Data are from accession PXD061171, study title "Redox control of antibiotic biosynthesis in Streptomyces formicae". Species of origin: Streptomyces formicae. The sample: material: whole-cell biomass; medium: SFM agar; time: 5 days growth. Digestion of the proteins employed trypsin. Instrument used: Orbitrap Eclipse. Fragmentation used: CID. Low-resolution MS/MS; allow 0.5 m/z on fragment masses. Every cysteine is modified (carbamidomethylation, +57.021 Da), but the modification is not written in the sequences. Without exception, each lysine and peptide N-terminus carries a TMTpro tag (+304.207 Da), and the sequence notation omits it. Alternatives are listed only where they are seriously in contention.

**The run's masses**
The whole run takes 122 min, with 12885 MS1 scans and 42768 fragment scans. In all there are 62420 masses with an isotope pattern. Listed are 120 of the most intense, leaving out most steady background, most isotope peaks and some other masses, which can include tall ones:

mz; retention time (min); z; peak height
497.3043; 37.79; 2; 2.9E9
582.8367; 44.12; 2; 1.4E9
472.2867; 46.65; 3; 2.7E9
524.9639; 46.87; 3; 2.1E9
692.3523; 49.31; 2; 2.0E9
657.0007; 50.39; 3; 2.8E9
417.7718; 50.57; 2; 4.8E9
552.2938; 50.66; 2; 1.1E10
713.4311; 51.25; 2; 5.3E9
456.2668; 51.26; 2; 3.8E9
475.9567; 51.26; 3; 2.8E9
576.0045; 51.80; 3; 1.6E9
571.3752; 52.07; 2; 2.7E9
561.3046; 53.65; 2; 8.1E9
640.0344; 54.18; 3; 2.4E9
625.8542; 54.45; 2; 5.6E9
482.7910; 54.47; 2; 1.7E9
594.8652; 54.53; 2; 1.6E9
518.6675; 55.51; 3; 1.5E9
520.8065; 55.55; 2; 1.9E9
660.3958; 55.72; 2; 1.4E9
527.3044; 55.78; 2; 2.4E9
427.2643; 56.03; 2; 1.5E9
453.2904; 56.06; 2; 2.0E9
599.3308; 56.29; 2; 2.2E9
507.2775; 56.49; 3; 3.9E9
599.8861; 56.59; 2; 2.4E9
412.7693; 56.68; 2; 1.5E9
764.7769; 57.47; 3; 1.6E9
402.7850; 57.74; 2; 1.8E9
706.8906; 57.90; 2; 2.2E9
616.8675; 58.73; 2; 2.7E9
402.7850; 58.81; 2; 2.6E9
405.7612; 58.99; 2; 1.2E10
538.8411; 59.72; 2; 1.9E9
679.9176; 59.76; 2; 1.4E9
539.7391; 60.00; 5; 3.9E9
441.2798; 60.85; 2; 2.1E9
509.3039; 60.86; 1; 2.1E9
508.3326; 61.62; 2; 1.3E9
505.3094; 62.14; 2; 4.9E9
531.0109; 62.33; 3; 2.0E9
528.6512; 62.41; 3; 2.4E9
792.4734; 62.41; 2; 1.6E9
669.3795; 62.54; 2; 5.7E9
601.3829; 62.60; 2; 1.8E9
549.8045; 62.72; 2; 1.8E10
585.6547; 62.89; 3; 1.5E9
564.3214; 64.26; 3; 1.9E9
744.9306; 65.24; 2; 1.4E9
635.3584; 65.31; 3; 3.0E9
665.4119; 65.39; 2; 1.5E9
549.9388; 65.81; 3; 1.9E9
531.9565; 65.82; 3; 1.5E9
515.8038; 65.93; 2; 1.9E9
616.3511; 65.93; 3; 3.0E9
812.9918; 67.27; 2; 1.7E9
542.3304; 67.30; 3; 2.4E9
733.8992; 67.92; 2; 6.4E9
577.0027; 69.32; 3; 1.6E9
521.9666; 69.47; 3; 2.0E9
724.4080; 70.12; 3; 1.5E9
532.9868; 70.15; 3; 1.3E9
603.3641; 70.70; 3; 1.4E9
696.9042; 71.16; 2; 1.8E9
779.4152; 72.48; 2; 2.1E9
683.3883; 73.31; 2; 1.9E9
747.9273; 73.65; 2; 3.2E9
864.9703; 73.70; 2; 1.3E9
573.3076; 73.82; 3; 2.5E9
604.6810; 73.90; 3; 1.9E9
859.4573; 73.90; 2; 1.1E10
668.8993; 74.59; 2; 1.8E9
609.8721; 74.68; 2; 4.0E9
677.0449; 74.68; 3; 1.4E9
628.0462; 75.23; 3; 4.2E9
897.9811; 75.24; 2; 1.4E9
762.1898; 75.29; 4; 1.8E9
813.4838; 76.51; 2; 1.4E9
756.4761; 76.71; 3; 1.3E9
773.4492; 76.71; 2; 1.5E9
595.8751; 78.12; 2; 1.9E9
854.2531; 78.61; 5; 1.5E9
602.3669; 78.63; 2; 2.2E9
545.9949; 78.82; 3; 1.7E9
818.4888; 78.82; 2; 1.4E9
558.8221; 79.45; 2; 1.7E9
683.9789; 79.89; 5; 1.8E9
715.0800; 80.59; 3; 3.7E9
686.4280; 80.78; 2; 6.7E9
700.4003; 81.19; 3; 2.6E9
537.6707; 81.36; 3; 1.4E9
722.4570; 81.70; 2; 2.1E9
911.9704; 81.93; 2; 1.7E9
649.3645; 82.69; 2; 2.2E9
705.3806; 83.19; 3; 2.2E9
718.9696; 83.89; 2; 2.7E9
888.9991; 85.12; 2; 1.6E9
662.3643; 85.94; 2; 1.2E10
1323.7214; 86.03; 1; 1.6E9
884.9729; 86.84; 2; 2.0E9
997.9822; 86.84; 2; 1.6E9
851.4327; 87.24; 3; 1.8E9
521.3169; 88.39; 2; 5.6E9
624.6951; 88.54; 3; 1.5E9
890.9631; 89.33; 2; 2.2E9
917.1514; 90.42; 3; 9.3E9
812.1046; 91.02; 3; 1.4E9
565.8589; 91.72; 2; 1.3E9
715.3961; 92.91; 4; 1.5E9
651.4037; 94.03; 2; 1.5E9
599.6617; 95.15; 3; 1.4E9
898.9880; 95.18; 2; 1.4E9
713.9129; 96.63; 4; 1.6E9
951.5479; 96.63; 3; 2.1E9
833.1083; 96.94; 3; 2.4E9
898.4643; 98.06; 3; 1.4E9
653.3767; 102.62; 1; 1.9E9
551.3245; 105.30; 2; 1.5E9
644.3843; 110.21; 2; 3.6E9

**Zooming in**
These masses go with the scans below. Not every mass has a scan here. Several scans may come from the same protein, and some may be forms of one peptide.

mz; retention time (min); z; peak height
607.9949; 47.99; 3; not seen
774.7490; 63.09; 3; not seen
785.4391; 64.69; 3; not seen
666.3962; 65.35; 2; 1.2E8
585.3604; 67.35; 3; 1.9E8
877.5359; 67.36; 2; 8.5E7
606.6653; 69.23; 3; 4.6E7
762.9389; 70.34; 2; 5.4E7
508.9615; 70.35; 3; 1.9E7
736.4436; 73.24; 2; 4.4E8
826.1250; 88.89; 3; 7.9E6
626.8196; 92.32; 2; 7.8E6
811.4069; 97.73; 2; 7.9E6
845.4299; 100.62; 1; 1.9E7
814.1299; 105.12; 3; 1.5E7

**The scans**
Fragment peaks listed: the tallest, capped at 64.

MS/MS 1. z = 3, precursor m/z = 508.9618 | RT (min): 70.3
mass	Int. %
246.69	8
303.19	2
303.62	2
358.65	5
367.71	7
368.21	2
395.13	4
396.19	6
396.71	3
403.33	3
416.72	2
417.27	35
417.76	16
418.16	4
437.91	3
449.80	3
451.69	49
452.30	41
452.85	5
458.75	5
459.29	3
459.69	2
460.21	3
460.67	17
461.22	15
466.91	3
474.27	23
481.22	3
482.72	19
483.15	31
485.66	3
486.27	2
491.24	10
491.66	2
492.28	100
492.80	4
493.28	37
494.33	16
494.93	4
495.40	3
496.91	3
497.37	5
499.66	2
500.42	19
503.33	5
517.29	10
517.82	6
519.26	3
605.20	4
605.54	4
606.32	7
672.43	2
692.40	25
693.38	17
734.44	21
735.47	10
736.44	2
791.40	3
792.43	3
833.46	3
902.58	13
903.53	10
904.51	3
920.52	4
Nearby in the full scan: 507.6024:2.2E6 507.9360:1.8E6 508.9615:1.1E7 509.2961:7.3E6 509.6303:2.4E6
Leading candidate: LTSQVSLPGRY (secure, 99%)
Protein: Ribonuclease E (KY5_2715c, A0A291Q8D8)
Matched peaks:
- 303.19: y5++
- 395.13: y3+
- 396.19: y7++
- 417.27: b5++
- 461.22: b6++
- 474.27: y4-H2O+
- 491.24: a2+
- 492.28: y4+
- 517.29: b7++
- 519.26: b2+
- 605.20: y5+
- 606.32: b3+
- 672.43: b10++
- 692.40: y6+
- 734.44: b4+
- 735.47: b4+ M+1
- 791.40: y7+
- 833.46: b5+
- 902.58: b6-H2O+ or y8-NH3+
- 920.52: b6+

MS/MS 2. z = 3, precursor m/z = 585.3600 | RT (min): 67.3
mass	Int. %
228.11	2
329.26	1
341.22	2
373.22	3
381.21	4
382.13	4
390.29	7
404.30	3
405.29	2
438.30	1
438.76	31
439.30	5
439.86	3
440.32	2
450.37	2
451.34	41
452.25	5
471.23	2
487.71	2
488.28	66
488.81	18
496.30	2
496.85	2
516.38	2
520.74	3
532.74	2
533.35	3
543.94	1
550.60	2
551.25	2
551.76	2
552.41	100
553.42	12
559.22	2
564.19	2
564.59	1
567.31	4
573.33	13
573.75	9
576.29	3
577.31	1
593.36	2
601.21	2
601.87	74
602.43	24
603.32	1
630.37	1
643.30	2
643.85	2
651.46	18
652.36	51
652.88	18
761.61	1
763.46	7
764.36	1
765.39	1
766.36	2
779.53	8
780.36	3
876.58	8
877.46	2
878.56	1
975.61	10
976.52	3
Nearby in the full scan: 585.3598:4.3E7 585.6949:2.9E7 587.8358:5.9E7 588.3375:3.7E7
Leading candidate: SGQSVLVQVTK (secure, 99%)
Protein: Ribonuclease E (KY5_2715c, A0A291Q8D8)
Matched peaks:
- 373.22: b5-H2O++
- 390.29: y4++
- 438.76: b6++
- 451.34: y1+
- 452.25: y1+ M+1
- 488.28: b7++
- 552.41: y2+
- 553.42: y2+ M+1
- 601.87: b9++
- 651.46: y3+
- 652.36: b10++
- 763.46: b5+
- 764.36: b5+ M+1
- 779.53: y4+
- 780.36: y4+ M+1
- 876.58: b6+
- 877.46: b6+ M+1
- 975.61: b7+
- 976.52: b7+ M+1

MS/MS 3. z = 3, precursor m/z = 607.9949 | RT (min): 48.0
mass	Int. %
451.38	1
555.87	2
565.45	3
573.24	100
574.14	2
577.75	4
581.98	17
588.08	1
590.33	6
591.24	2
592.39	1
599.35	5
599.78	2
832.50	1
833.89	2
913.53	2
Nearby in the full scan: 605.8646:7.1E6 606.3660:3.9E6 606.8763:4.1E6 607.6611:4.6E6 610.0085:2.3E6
Leading candidate: no peptide assigned

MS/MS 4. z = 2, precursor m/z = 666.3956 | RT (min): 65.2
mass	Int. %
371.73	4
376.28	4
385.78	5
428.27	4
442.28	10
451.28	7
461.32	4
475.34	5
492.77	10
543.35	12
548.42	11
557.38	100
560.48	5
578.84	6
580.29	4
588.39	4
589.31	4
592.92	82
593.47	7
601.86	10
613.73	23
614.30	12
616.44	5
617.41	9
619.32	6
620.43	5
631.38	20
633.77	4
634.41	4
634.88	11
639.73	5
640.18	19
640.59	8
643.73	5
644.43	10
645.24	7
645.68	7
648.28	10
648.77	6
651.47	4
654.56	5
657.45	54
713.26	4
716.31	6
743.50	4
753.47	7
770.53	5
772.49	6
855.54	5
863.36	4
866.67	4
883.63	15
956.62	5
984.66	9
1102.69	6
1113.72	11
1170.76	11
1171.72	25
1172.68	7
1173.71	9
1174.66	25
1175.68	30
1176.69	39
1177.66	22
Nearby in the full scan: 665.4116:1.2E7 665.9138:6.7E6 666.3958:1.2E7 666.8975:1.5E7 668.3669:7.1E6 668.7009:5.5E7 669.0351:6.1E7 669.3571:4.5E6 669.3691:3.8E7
Leading candidate: RVPIITEAE (secure, 99%)
Protein: Ribonuclease E (KY5_2715c, A0A291Q8D8)
Matched peaks:
- 442.28: b5++
- 461.32: b1+
- 543.35: b2-NH3+
- 557.38: b7++
- 560.48: b2+
- 592.92: b8++
- 640.59: b3-NH3+
- 753.47: b4-NH3+
- 770.53: b4+
- 772.49: y7+
- 866.67: b5-NH3+
- 883.63: b5+
- 956.62: a6+
- 984.66: b6+
- 1113.72: b7+

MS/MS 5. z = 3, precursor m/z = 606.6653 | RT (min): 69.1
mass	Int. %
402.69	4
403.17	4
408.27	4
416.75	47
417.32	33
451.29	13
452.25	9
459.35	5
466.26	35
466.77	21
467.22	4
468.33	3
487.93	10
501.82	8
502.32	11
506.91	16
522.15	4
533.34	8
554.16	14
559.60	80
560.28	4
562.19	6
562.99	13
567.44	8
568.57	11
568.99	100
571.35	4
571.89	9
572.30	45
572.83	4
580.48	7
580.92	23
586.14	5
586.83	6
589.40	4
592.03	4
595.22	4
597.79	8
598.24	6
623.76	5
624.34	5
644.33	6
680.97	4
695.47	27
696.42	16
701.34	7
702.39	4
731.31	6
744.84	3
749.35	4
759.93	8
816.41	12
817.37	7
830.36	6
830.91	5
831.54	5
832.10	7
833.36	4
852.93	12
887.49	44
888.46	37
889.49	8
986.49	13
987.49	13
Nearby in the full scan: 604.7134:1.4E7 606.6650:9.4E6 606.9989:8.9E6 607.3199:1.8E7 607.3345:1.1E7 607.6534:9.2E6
Leading candidate: YVQHVADELQGVR (secure, 99%)
Protein: 5-oxoprolinase (KY5_1131c, A0A291Q354)
Matched peaks:
- 416.75: b4++
- 451.29: y12+++
- 459.35: y4+
- 466.26: b5++
- 501.82: b6++
- 559.60: b7++
- 567.44: b2+
- 572.30: y5+
- 623.76: b8++
- 695.47: b3+
- 701.34: y6+
- 816.41: y7+
- 817.37: y7+ M+1
- 887.49: y8+
- 986.49: y9+

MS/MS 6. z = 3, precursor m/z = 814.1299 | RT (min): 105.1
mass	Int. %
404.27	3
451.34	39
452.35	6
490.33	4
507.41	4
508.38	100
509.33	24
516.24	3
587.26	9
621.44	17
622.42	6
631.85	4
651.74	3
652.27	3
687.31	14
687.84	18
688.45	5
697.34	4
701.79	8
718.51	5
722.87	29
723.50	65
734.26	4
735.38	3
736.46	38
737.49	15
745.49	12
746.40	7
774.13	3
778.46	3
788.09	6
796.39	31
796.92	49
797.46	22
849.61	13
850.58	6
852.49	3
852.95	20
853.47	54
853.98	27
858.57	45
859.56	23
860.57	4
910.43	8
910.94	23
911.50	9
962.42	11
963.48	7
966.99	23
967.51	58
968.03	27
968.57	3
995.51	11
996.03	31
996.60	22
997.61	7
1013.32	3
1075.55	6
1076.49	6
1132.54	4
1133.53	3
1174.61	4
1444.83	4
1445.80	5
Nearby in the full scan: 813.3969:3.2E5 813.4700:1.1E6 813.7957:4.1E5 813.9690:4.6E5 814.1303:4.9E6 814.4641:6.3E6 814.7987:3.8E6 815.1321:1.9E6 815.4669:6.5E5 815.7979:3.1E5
Leading candidate: VQNVLPSMEAAFIDIGK (secure, 99%)
Protein: Ribonuclease E (KY5_2715c, A0A291Q8D8)
Matched peaks:
- 404.27: b1+
- 451.34: y1+
- 452.35: y1+ M+1
- 490.33: y2-H2O+
- 508.38: y2+
- 509.33: y2+ M+1
- 587.26: b8++
- 621.44: y3+
- 622.42: y3+ M+1
- 687.84: b10++
- 718.51: y4-H2O+
- 722.87: b11++
- 736.46: y4+
- 737.49: y4+ M+1
- 745.49: b4+
- 746.40: b4+ M+1
- 796.92: b12++
- 849.61: y5+
- 850.58: y5+ M+1
- 852.95: b13++
- 858.57: b5+
- 859.56: b5+ M+1
- 910.94: b14++
- 967.51: b15++
- 996.03: b16++
- 996.60: y6+
- 997.61: y6+ M+1
- 1444.83: b11+

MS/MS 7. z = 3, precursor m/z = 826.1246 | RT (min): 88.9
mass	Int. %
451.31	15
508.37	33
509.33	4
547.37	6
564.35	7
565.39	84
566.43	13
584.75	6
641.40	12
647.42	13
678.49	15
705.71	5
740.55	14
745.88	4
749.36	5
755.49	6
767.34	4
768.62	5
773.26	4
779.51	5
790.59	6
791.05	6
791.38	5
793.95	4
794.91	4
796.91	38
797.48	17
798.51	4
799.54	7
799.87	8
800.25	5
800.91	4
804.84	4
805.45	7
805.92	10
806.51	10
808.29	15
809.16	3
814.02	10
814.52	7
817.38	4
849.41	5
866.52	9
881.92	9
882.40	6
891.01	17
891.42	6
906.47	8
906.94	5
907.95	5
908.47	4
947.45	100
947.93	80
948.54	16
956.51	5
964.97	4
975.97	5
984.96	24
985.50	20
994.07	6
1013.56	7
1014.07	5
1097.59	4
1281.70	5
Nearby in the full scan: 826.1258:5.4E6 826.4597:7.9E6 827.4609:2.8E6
Leading candidate: GTYCTPIAIESISTLGGK (secure, 99%)
Protein: Multimodular transpeptidase-transglycosylase (KY5_4330c, A0A291QCP3)
Matched peaks:
- 451.31: y1+
- 508.37: y2+
- 509.33: y2+ M+1
- 547.37: y3-H2O+
- 565.39: y3+
- 566.43: y3+ M+1
- 641.40: b9++
- 678.49: y4+
- 740.55: b11-H2O++
- 749.36: b11++
- 779.51: y5+
- 796.91: b12-H2O++
- 805.92: b12++
- 866.52: y6+
- 891.01: b14-H2O++
- 947.45: b15-H2O++
- 984.96: b16++
- 1013.56: b17++
- 1097.59: b7+
- 1281.70: b9+

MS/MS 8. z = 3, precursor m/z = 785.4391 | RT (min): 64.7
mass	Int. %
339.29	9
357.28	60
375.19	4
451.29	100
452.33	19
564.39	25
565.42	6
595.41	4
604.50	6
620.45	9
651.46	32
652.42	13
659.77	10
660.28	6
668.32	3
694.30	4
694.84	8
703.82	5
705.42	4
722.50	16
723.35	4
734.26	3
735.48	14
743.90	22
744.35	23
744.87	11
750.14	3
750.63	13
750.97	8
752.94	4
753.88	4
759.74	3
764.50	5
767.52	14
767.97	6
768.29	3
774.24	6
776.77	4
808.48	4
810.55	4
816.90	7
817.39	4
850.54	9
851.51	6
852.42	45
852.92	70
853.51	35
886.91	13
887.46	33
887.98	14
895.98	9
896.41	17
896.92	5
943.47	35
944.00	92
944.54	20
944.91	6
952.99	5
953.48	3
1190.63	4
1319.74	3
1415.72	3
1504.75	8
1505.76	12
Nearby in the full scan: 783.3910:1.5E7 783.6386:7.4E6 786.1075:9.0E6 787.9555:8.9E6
Leading candidate: TTLDPQTQESVQASIK (probable, 90%)
Protein: Multimodular transpeptidase-transglycosylase (KY5_4330c, A0A291QCP3)
Matched peaks:
- 451.29: y1+
- 452.33: y1+ M+1
- 564.39: y2+
- 565.42: y2+ M+1
- 595.41: b8++
- 620.45: b3+
- 651.46: y3+
- 652.42: y3+ M+1
- 659.77: b9++
- 694.84: b10-H2O++ or b10-NH3++
- 705.42: y4-NH3+
- 722.50: y4+
- 723.35: y4+ M+1
- 735.48: b4+
- 743.90: b11-H2O++
- 810.55: y12++
- 816.90: b12++
- 850.54: y5+
- 851.51: y5+ M+1
- 852.92: b13++
- 886.91: b14-H2O++
- 896.41: b14++
- 943.47: b15-H2O++ or b6-NH3+
- 1504.75: b11+

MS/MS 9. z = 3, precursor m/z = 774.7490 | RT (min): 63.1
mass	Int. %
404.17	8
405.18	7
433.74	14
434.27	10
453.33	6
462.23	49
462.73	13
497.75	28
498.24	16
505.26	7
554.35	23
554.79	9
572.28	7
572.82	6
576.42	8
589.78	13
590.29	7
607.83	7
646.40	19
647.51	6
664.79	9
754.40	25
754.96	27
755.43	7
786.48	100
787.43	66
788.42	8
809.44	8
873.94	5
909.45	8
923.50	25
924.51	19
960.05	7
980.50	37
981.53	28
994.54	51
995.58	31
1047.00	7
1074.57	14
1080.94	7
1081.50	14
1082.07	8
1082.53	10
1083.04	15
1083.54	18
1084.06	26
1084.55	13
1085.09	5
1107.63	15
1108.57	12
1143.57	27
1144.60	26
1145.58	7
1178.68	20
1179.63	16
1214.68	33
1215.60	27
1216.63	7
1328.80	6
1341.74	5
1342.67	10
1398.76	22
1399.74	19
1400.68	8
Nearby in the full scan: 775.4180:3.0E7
Leading candidate: VAPYGMAGGATGALGANRVER (probable, 90%); else VNQYGGAIAYGHPLASSGVR via the M+1 peak (outside chance, 5%)
More than one peptide fits the precursor and some of the fragments.
Protein: 5-oxoprolinase (KY5_1131c, A0A291Q354)
Matched peaks (first sequence):
- 404.17: b1+
- 462.23: b6++
- 497.75: b7++
- 554.35: b3-H2O+
- 554.79: b9++
- 590.29: b10++
- 607.83: y12++
- 664.79: y14++
- 923.50: b6+
- 960.05: y20++
- 994.54: b7+
- 995.58: b7+ M+1
- 1074.57: b20++
- 1143.57: y11+
- 1214.68: y12+
- 1215.60: y12+ M+1
- 1328.80: y14+

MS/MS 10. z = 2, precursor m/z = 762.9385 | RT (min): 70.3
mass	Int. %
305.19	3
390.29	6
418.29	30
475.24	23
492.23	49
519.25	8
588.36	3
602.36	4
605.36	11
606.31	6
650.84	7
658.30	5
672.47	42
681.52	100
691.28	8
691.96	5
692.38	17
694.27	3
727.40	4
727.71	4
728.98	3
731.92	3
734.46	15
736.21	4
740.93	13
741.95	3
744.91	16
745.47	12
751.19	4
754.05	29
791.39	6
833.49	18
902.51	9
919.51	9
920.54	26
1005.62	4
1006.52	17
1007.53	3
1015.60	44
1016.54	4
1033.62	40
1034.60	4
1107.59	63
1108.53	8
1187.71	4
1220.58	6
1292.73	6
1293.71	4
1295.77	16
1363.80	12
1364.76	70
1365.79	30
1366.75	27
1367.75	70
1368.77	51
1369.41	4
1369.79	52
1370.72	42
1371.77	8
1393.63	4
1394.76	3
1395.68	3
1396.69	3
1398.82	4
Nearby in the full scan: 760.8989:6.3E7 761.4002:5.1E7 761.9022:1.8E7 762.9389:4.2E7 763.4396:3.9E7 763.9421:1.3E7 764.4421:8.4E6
The same neutral mass as scan 1, at another charge and at about the same time. Shared peaks include scan 1's b4+, b5+, b6+, b10++, y4+, y5+, y6+ and y7+.
Leading candidate: LTSQVSLPGRY (secure, 99%)
Protein: Ribonuclease E (KY5_2715c, A0A291Q8D8)
Matched peaks:
- 390.29: a1+
- 418.29: b1+
- 475.24: y4-NH3+
- 492.23: y4+
- 519.25: b2+
- 605.36: y5+
- 672.47: b10++
- 692.38: y6+
- 734.46: b4+
- 754.05: precursor-H2O++
- 791.39: y7+
- 833.49: b5+
- 902.51: b6-H2O+ or y8-NH3+
- 919.51: y8+
- 920.54: b6+
- 1005.62: a7+
- 1006.52: y9+
- 1007.53: y9+ M+1
- 1015.60: b7-H2O+
- 1033.62: b7+
- 1034.60: b7+ M+1
- 1107.59: y10+
- 1108.53: y10+ M+1
- 1187.71: b9+

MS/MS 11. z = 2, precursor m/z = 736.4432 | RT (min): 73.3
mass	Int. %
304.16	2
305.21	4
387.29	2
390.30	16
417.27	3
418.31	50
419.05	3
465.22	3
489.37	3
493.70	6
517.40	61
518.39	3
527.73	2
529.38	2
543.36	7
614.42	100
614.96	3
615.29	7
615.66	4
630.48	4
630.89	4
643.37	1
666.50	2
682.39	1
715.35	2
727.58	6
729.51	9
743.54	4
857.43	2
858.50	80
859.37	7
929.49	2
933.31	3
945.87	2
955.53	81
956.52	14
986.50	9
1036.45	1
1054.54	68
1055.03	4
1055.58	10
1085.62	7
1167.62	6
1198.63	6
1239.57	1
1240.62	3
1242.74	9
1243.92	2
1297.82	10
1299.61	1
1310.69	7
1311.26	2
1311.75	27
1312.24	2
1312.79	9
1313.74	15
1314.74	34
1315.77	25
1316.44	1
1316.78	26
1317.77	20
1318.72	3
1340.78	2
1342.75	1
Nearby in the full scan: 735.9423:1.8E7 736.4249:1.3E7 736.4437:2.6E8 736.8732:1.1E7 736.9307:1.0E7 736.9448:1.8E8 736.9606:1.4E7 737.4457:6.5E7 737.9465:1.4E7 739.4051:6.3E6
Leading candidate: IVPEDAGVIVR (secure, 99%)
Protein: Ribonuclease E (KY5_2715c, A0A291Q8D8)
Matched peaks:
- 387.29: y3+
- 390.30: a1+
- 418.31: b1+
- 489.37: a2+
- 517.40: b2+
- 518.39: b2+ M+1
- 543.36: y5+
- 614.42: y6+ or b3+
- 727.58: precursor-H2O++
- 729.51: y7+
- 743.54: b4+
- 858.50: y8+
- 859.37: y8+ M+1
- 929.49: b6+
- 955.53: y9+
- 956.52: y9+ M+1
- 986.50: b7+
- 1054.54: y10+
- 1085.62: b8+
- 1198.63: b9+
- 1297.82: b10+

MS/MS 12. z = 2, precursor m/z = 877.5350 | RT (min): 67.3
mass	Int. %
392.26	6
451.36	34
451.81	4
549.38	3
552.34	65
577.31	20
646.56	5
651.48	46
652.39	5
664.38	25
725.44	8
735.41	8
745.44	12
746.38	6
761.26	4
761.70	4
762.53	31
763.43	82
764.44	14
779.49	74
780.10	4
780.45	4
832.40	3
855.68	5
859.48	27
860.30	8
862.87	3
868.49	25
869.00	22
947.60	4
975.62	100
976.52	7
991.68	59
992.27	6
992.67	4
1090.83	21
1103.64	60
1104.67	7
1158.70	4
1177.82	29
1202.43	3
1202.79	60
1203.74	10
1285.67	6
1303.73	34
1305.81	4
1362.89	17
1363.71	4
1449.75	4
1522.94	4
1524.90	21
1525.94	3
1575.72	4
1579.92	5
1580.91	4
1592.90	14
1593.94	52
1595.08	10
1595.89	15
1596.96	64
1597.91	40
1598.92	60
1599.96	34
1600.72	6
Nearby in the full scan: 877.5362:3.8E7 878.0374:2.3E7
The same neutral mass as scan 2, in a different charge state and at about the same time. The peaks in common include scan 2's b5+, b7+, y1+, y2+, y3+ and y4+.
Leading candidate: SGQSVLVQVTK (secure, 99%)
Protein: Ribonuclease E (KY5_2715c, A0A291Q8D8)
Matched peaks:
- 392.26: b1+
- 451.36: y1+
- 549.38: a3+
- 552.34: y2+
- 577.31: b3+
- 651.48: y3+
- 652.39: y3+ M+1
- 664.38: b4+
- 735.41: a5+
- 745.44: b5-H2O+
- 762.53: y4-NH3+
- 763.43: b5+
- 764.44: b5+ M+1
- 779.49: y4+
- 859.48: b6-NH3+
- 860.30: b6-NH3+ M+1
- 868.49: precursor-H2O++
- 947.60: a7+
- 975.62: b7+
- 976.52: b7+ M+1
- 991.68: y6+
- 1090.83: y7+
- 1103.64: b8+
- 1104.67: b8+ M+1
- 1177.82: y8+
- 1202.79: b9+
- 1203.74: b9+ M+1
- 1285.67: b10-H2O+
- 1303.73: b10+
- 1305.81: y9+
- 1362.89: y10+
- 1363.71: y10+ M+1

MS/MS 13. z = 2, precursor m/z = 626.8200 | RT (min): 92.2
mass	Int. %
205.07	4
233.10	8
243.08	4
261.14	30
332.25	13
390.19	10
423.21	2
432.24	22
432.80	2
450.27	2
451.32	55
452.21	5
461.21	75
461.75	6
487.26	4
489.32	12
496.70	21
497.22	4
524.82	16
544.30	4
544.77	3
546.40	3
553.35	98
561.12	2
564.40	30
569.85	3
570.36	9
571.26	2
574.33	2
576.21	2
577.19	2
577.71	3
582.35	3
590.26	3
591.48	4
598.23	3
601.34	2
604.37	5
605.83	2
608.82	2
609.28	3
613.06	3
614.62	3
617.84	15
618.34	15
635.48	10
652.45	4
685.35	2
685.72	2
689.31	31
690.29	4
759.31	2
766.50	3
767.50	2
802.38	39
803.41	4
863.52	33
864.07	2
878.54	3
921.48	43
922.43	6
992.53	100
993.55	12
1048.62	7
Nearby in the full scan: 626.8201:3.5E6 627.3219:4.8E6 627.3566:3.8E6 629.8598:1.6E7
Leading candidate: not identified

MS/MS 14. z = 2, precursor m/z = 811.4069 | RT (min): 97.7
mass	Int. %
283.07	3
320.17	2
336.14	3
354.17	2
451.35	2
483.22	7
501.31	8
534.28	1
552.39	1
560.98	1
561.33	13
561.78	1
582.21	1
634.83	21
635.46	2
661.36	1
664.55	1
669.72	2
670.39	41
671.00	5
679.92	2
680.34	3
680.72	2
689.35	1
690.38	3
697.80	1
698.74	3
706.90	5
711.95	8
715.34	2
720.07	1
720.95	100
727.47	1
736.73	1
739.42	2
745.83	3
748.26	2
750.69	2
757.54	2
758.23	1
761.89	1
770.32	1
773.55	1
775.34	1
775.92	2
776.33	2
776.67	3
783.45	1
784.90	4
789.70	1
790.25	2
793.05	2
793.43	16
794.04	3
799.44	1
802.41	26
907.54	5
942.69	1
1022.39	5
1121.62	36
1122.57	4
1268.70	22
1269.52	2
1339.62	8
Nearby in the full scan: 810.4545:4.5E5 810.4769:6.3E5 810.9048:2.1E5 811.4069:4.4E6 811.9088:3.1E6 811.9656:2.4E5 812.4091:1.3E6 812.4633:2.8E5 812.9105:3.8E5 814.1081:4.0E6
Leading candidate: WTSEVDVFATY (secure, 99%)
Protein: Ribonuclease E (KY5_2715c, A0A291Q8D8)
Matched peaks:
- 283.07: y2+
- 336.14: y3-H2O+
- 354.17: y3+
- 483.22: y4-H2O+
- 501.31: y4+
- 802.41: precursor-H2O++
- 907.54: b5+
- 1121.62: b7+
- 1122.57: b7+ M+1
- 1268.70: b8+
- 1269.52: b8+ M+1
- 1339.62: b9+

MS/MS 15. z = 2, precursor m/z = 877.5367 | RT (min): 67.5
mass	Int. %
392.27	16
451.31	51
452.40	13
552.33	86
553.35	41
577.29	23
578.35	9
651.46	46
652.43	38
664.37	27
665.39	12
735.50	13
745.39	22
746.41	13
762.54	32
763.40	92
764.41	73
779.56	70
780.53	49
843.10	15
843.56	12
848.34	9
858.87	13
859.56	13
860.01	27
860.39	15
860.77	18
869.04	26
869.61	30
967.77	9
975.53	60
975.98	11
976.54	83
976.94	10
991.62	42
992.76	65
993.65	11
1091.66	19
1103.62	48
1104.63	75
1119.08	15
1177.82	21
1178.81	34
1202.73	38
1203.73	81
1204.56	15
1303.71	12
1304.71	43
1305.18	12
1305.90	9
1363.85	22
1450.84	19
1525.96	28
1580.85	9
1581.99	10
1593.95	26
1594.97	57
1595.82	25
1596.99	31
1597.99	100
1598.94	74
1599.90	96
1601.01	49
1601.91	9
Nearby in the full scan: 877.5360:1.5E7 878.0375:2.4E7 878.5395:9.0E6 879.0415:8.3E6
The same neutral mass as scan 2, in a different charge state and at about the same time. The peaks in common include scan 2's b5+, b7+, y1+, y2+, y3+ and y4+.
Leading candidate: SGQSVLVQVTK (secure, 99%)
Protein: Ribonuclease E (KY5_2715c, A0A291Q8D8)
Matched peaks:
- 392.27: b1+
- 451.31: y1+
- 452.40: y1+ M+1
- 552.33: y2+
- 553.35: y2+ M+1
- 577.29: b3+
- 578.35: b3+ M+1
- 651.46: y3+
- 664.37: b4+
- 665.39: b4+ M+1
- 745.39: b5-H2O+
- 763.40: b5+
- 779.56: y4+
- 859.56: b6-NH3+
- 975.53: b7+
- 991.62: y6+
- 1103.62: b8+
- 1177.82: y8+
- 1202.73: b9+
- 1303.71: b10+

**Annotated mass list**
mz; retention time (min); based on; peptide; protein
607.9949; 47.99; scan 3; unlabelled; -
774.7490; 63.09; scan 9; VAPYGMAGGATGALGANRVER; 5-oxoprolinase (A0A291Q354)
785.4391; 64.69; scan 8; TTLDPQTQESVQASIK; Multimodular transpeptidase-transglycosylase (A0A291QCP3)
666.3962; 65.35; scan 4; RVPIITEAE; Ribonuclease E (A0A291Q8D8)
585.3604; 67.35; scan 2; SGQSVLVQVTK; Ribonuclease E (A0A291Q8D8)
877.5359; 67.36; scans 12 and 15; SGQSVLVQVTK; Ribonuclease E (A0A291Q8D8)
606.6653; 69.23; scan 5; YVQHVADELQGVR; 5-oxoprolinase (A0A291Q354)
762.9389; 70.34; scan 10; LTSQVSLPGRY; Ribonuclease E (A0A291Q8D8)
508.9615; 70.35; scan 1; LTSQVSLPGRY; Ribonuclease E (A0A291Q8D8)
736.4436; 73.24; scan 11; IVPEDAGVIVR; Ribonuclease E (A0A291Q8D8)
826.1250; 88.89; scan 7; GTYCTPIAIESISTLGGK; Multimodular transpeptidase-transglycosylase (A0A291QCP3)
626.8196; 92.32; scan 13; unlabelled; -
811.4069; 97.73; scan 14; WTSEVDVFATY; Ribonuclease E (A0A291Q8D8)
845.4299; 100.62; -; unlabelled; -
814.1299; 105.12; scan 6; VQNVLPSMEAAFIDIGK; Ribonuclease E (A0A291Q8D8)

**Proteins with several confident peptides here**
- Scans 1, 2, 4, 6, 10, 11, 12, 14 and 15: 6 peptides of Ribonuclease E (KY5_2715c, A0A291Q8D8). These scans cover residues 531-539, 592-608, 639-649, 659-669, 700-710 and 801-811 of its 1325 residues.
- Scans 5 and 9: 2 peptides of 5-oxoprolinase (KY5_1131c, A0A291Q354). These scans cover residues 230-242 and 1156-1176 of its 1228 residues.
- Scans 7 and 8: 2 peptides of Multimodular transpeptidase-transglycosylase (KY5_4330c, A0A291QCP3). These scans cover residues 335-350 and 541-558 of its 759 residues.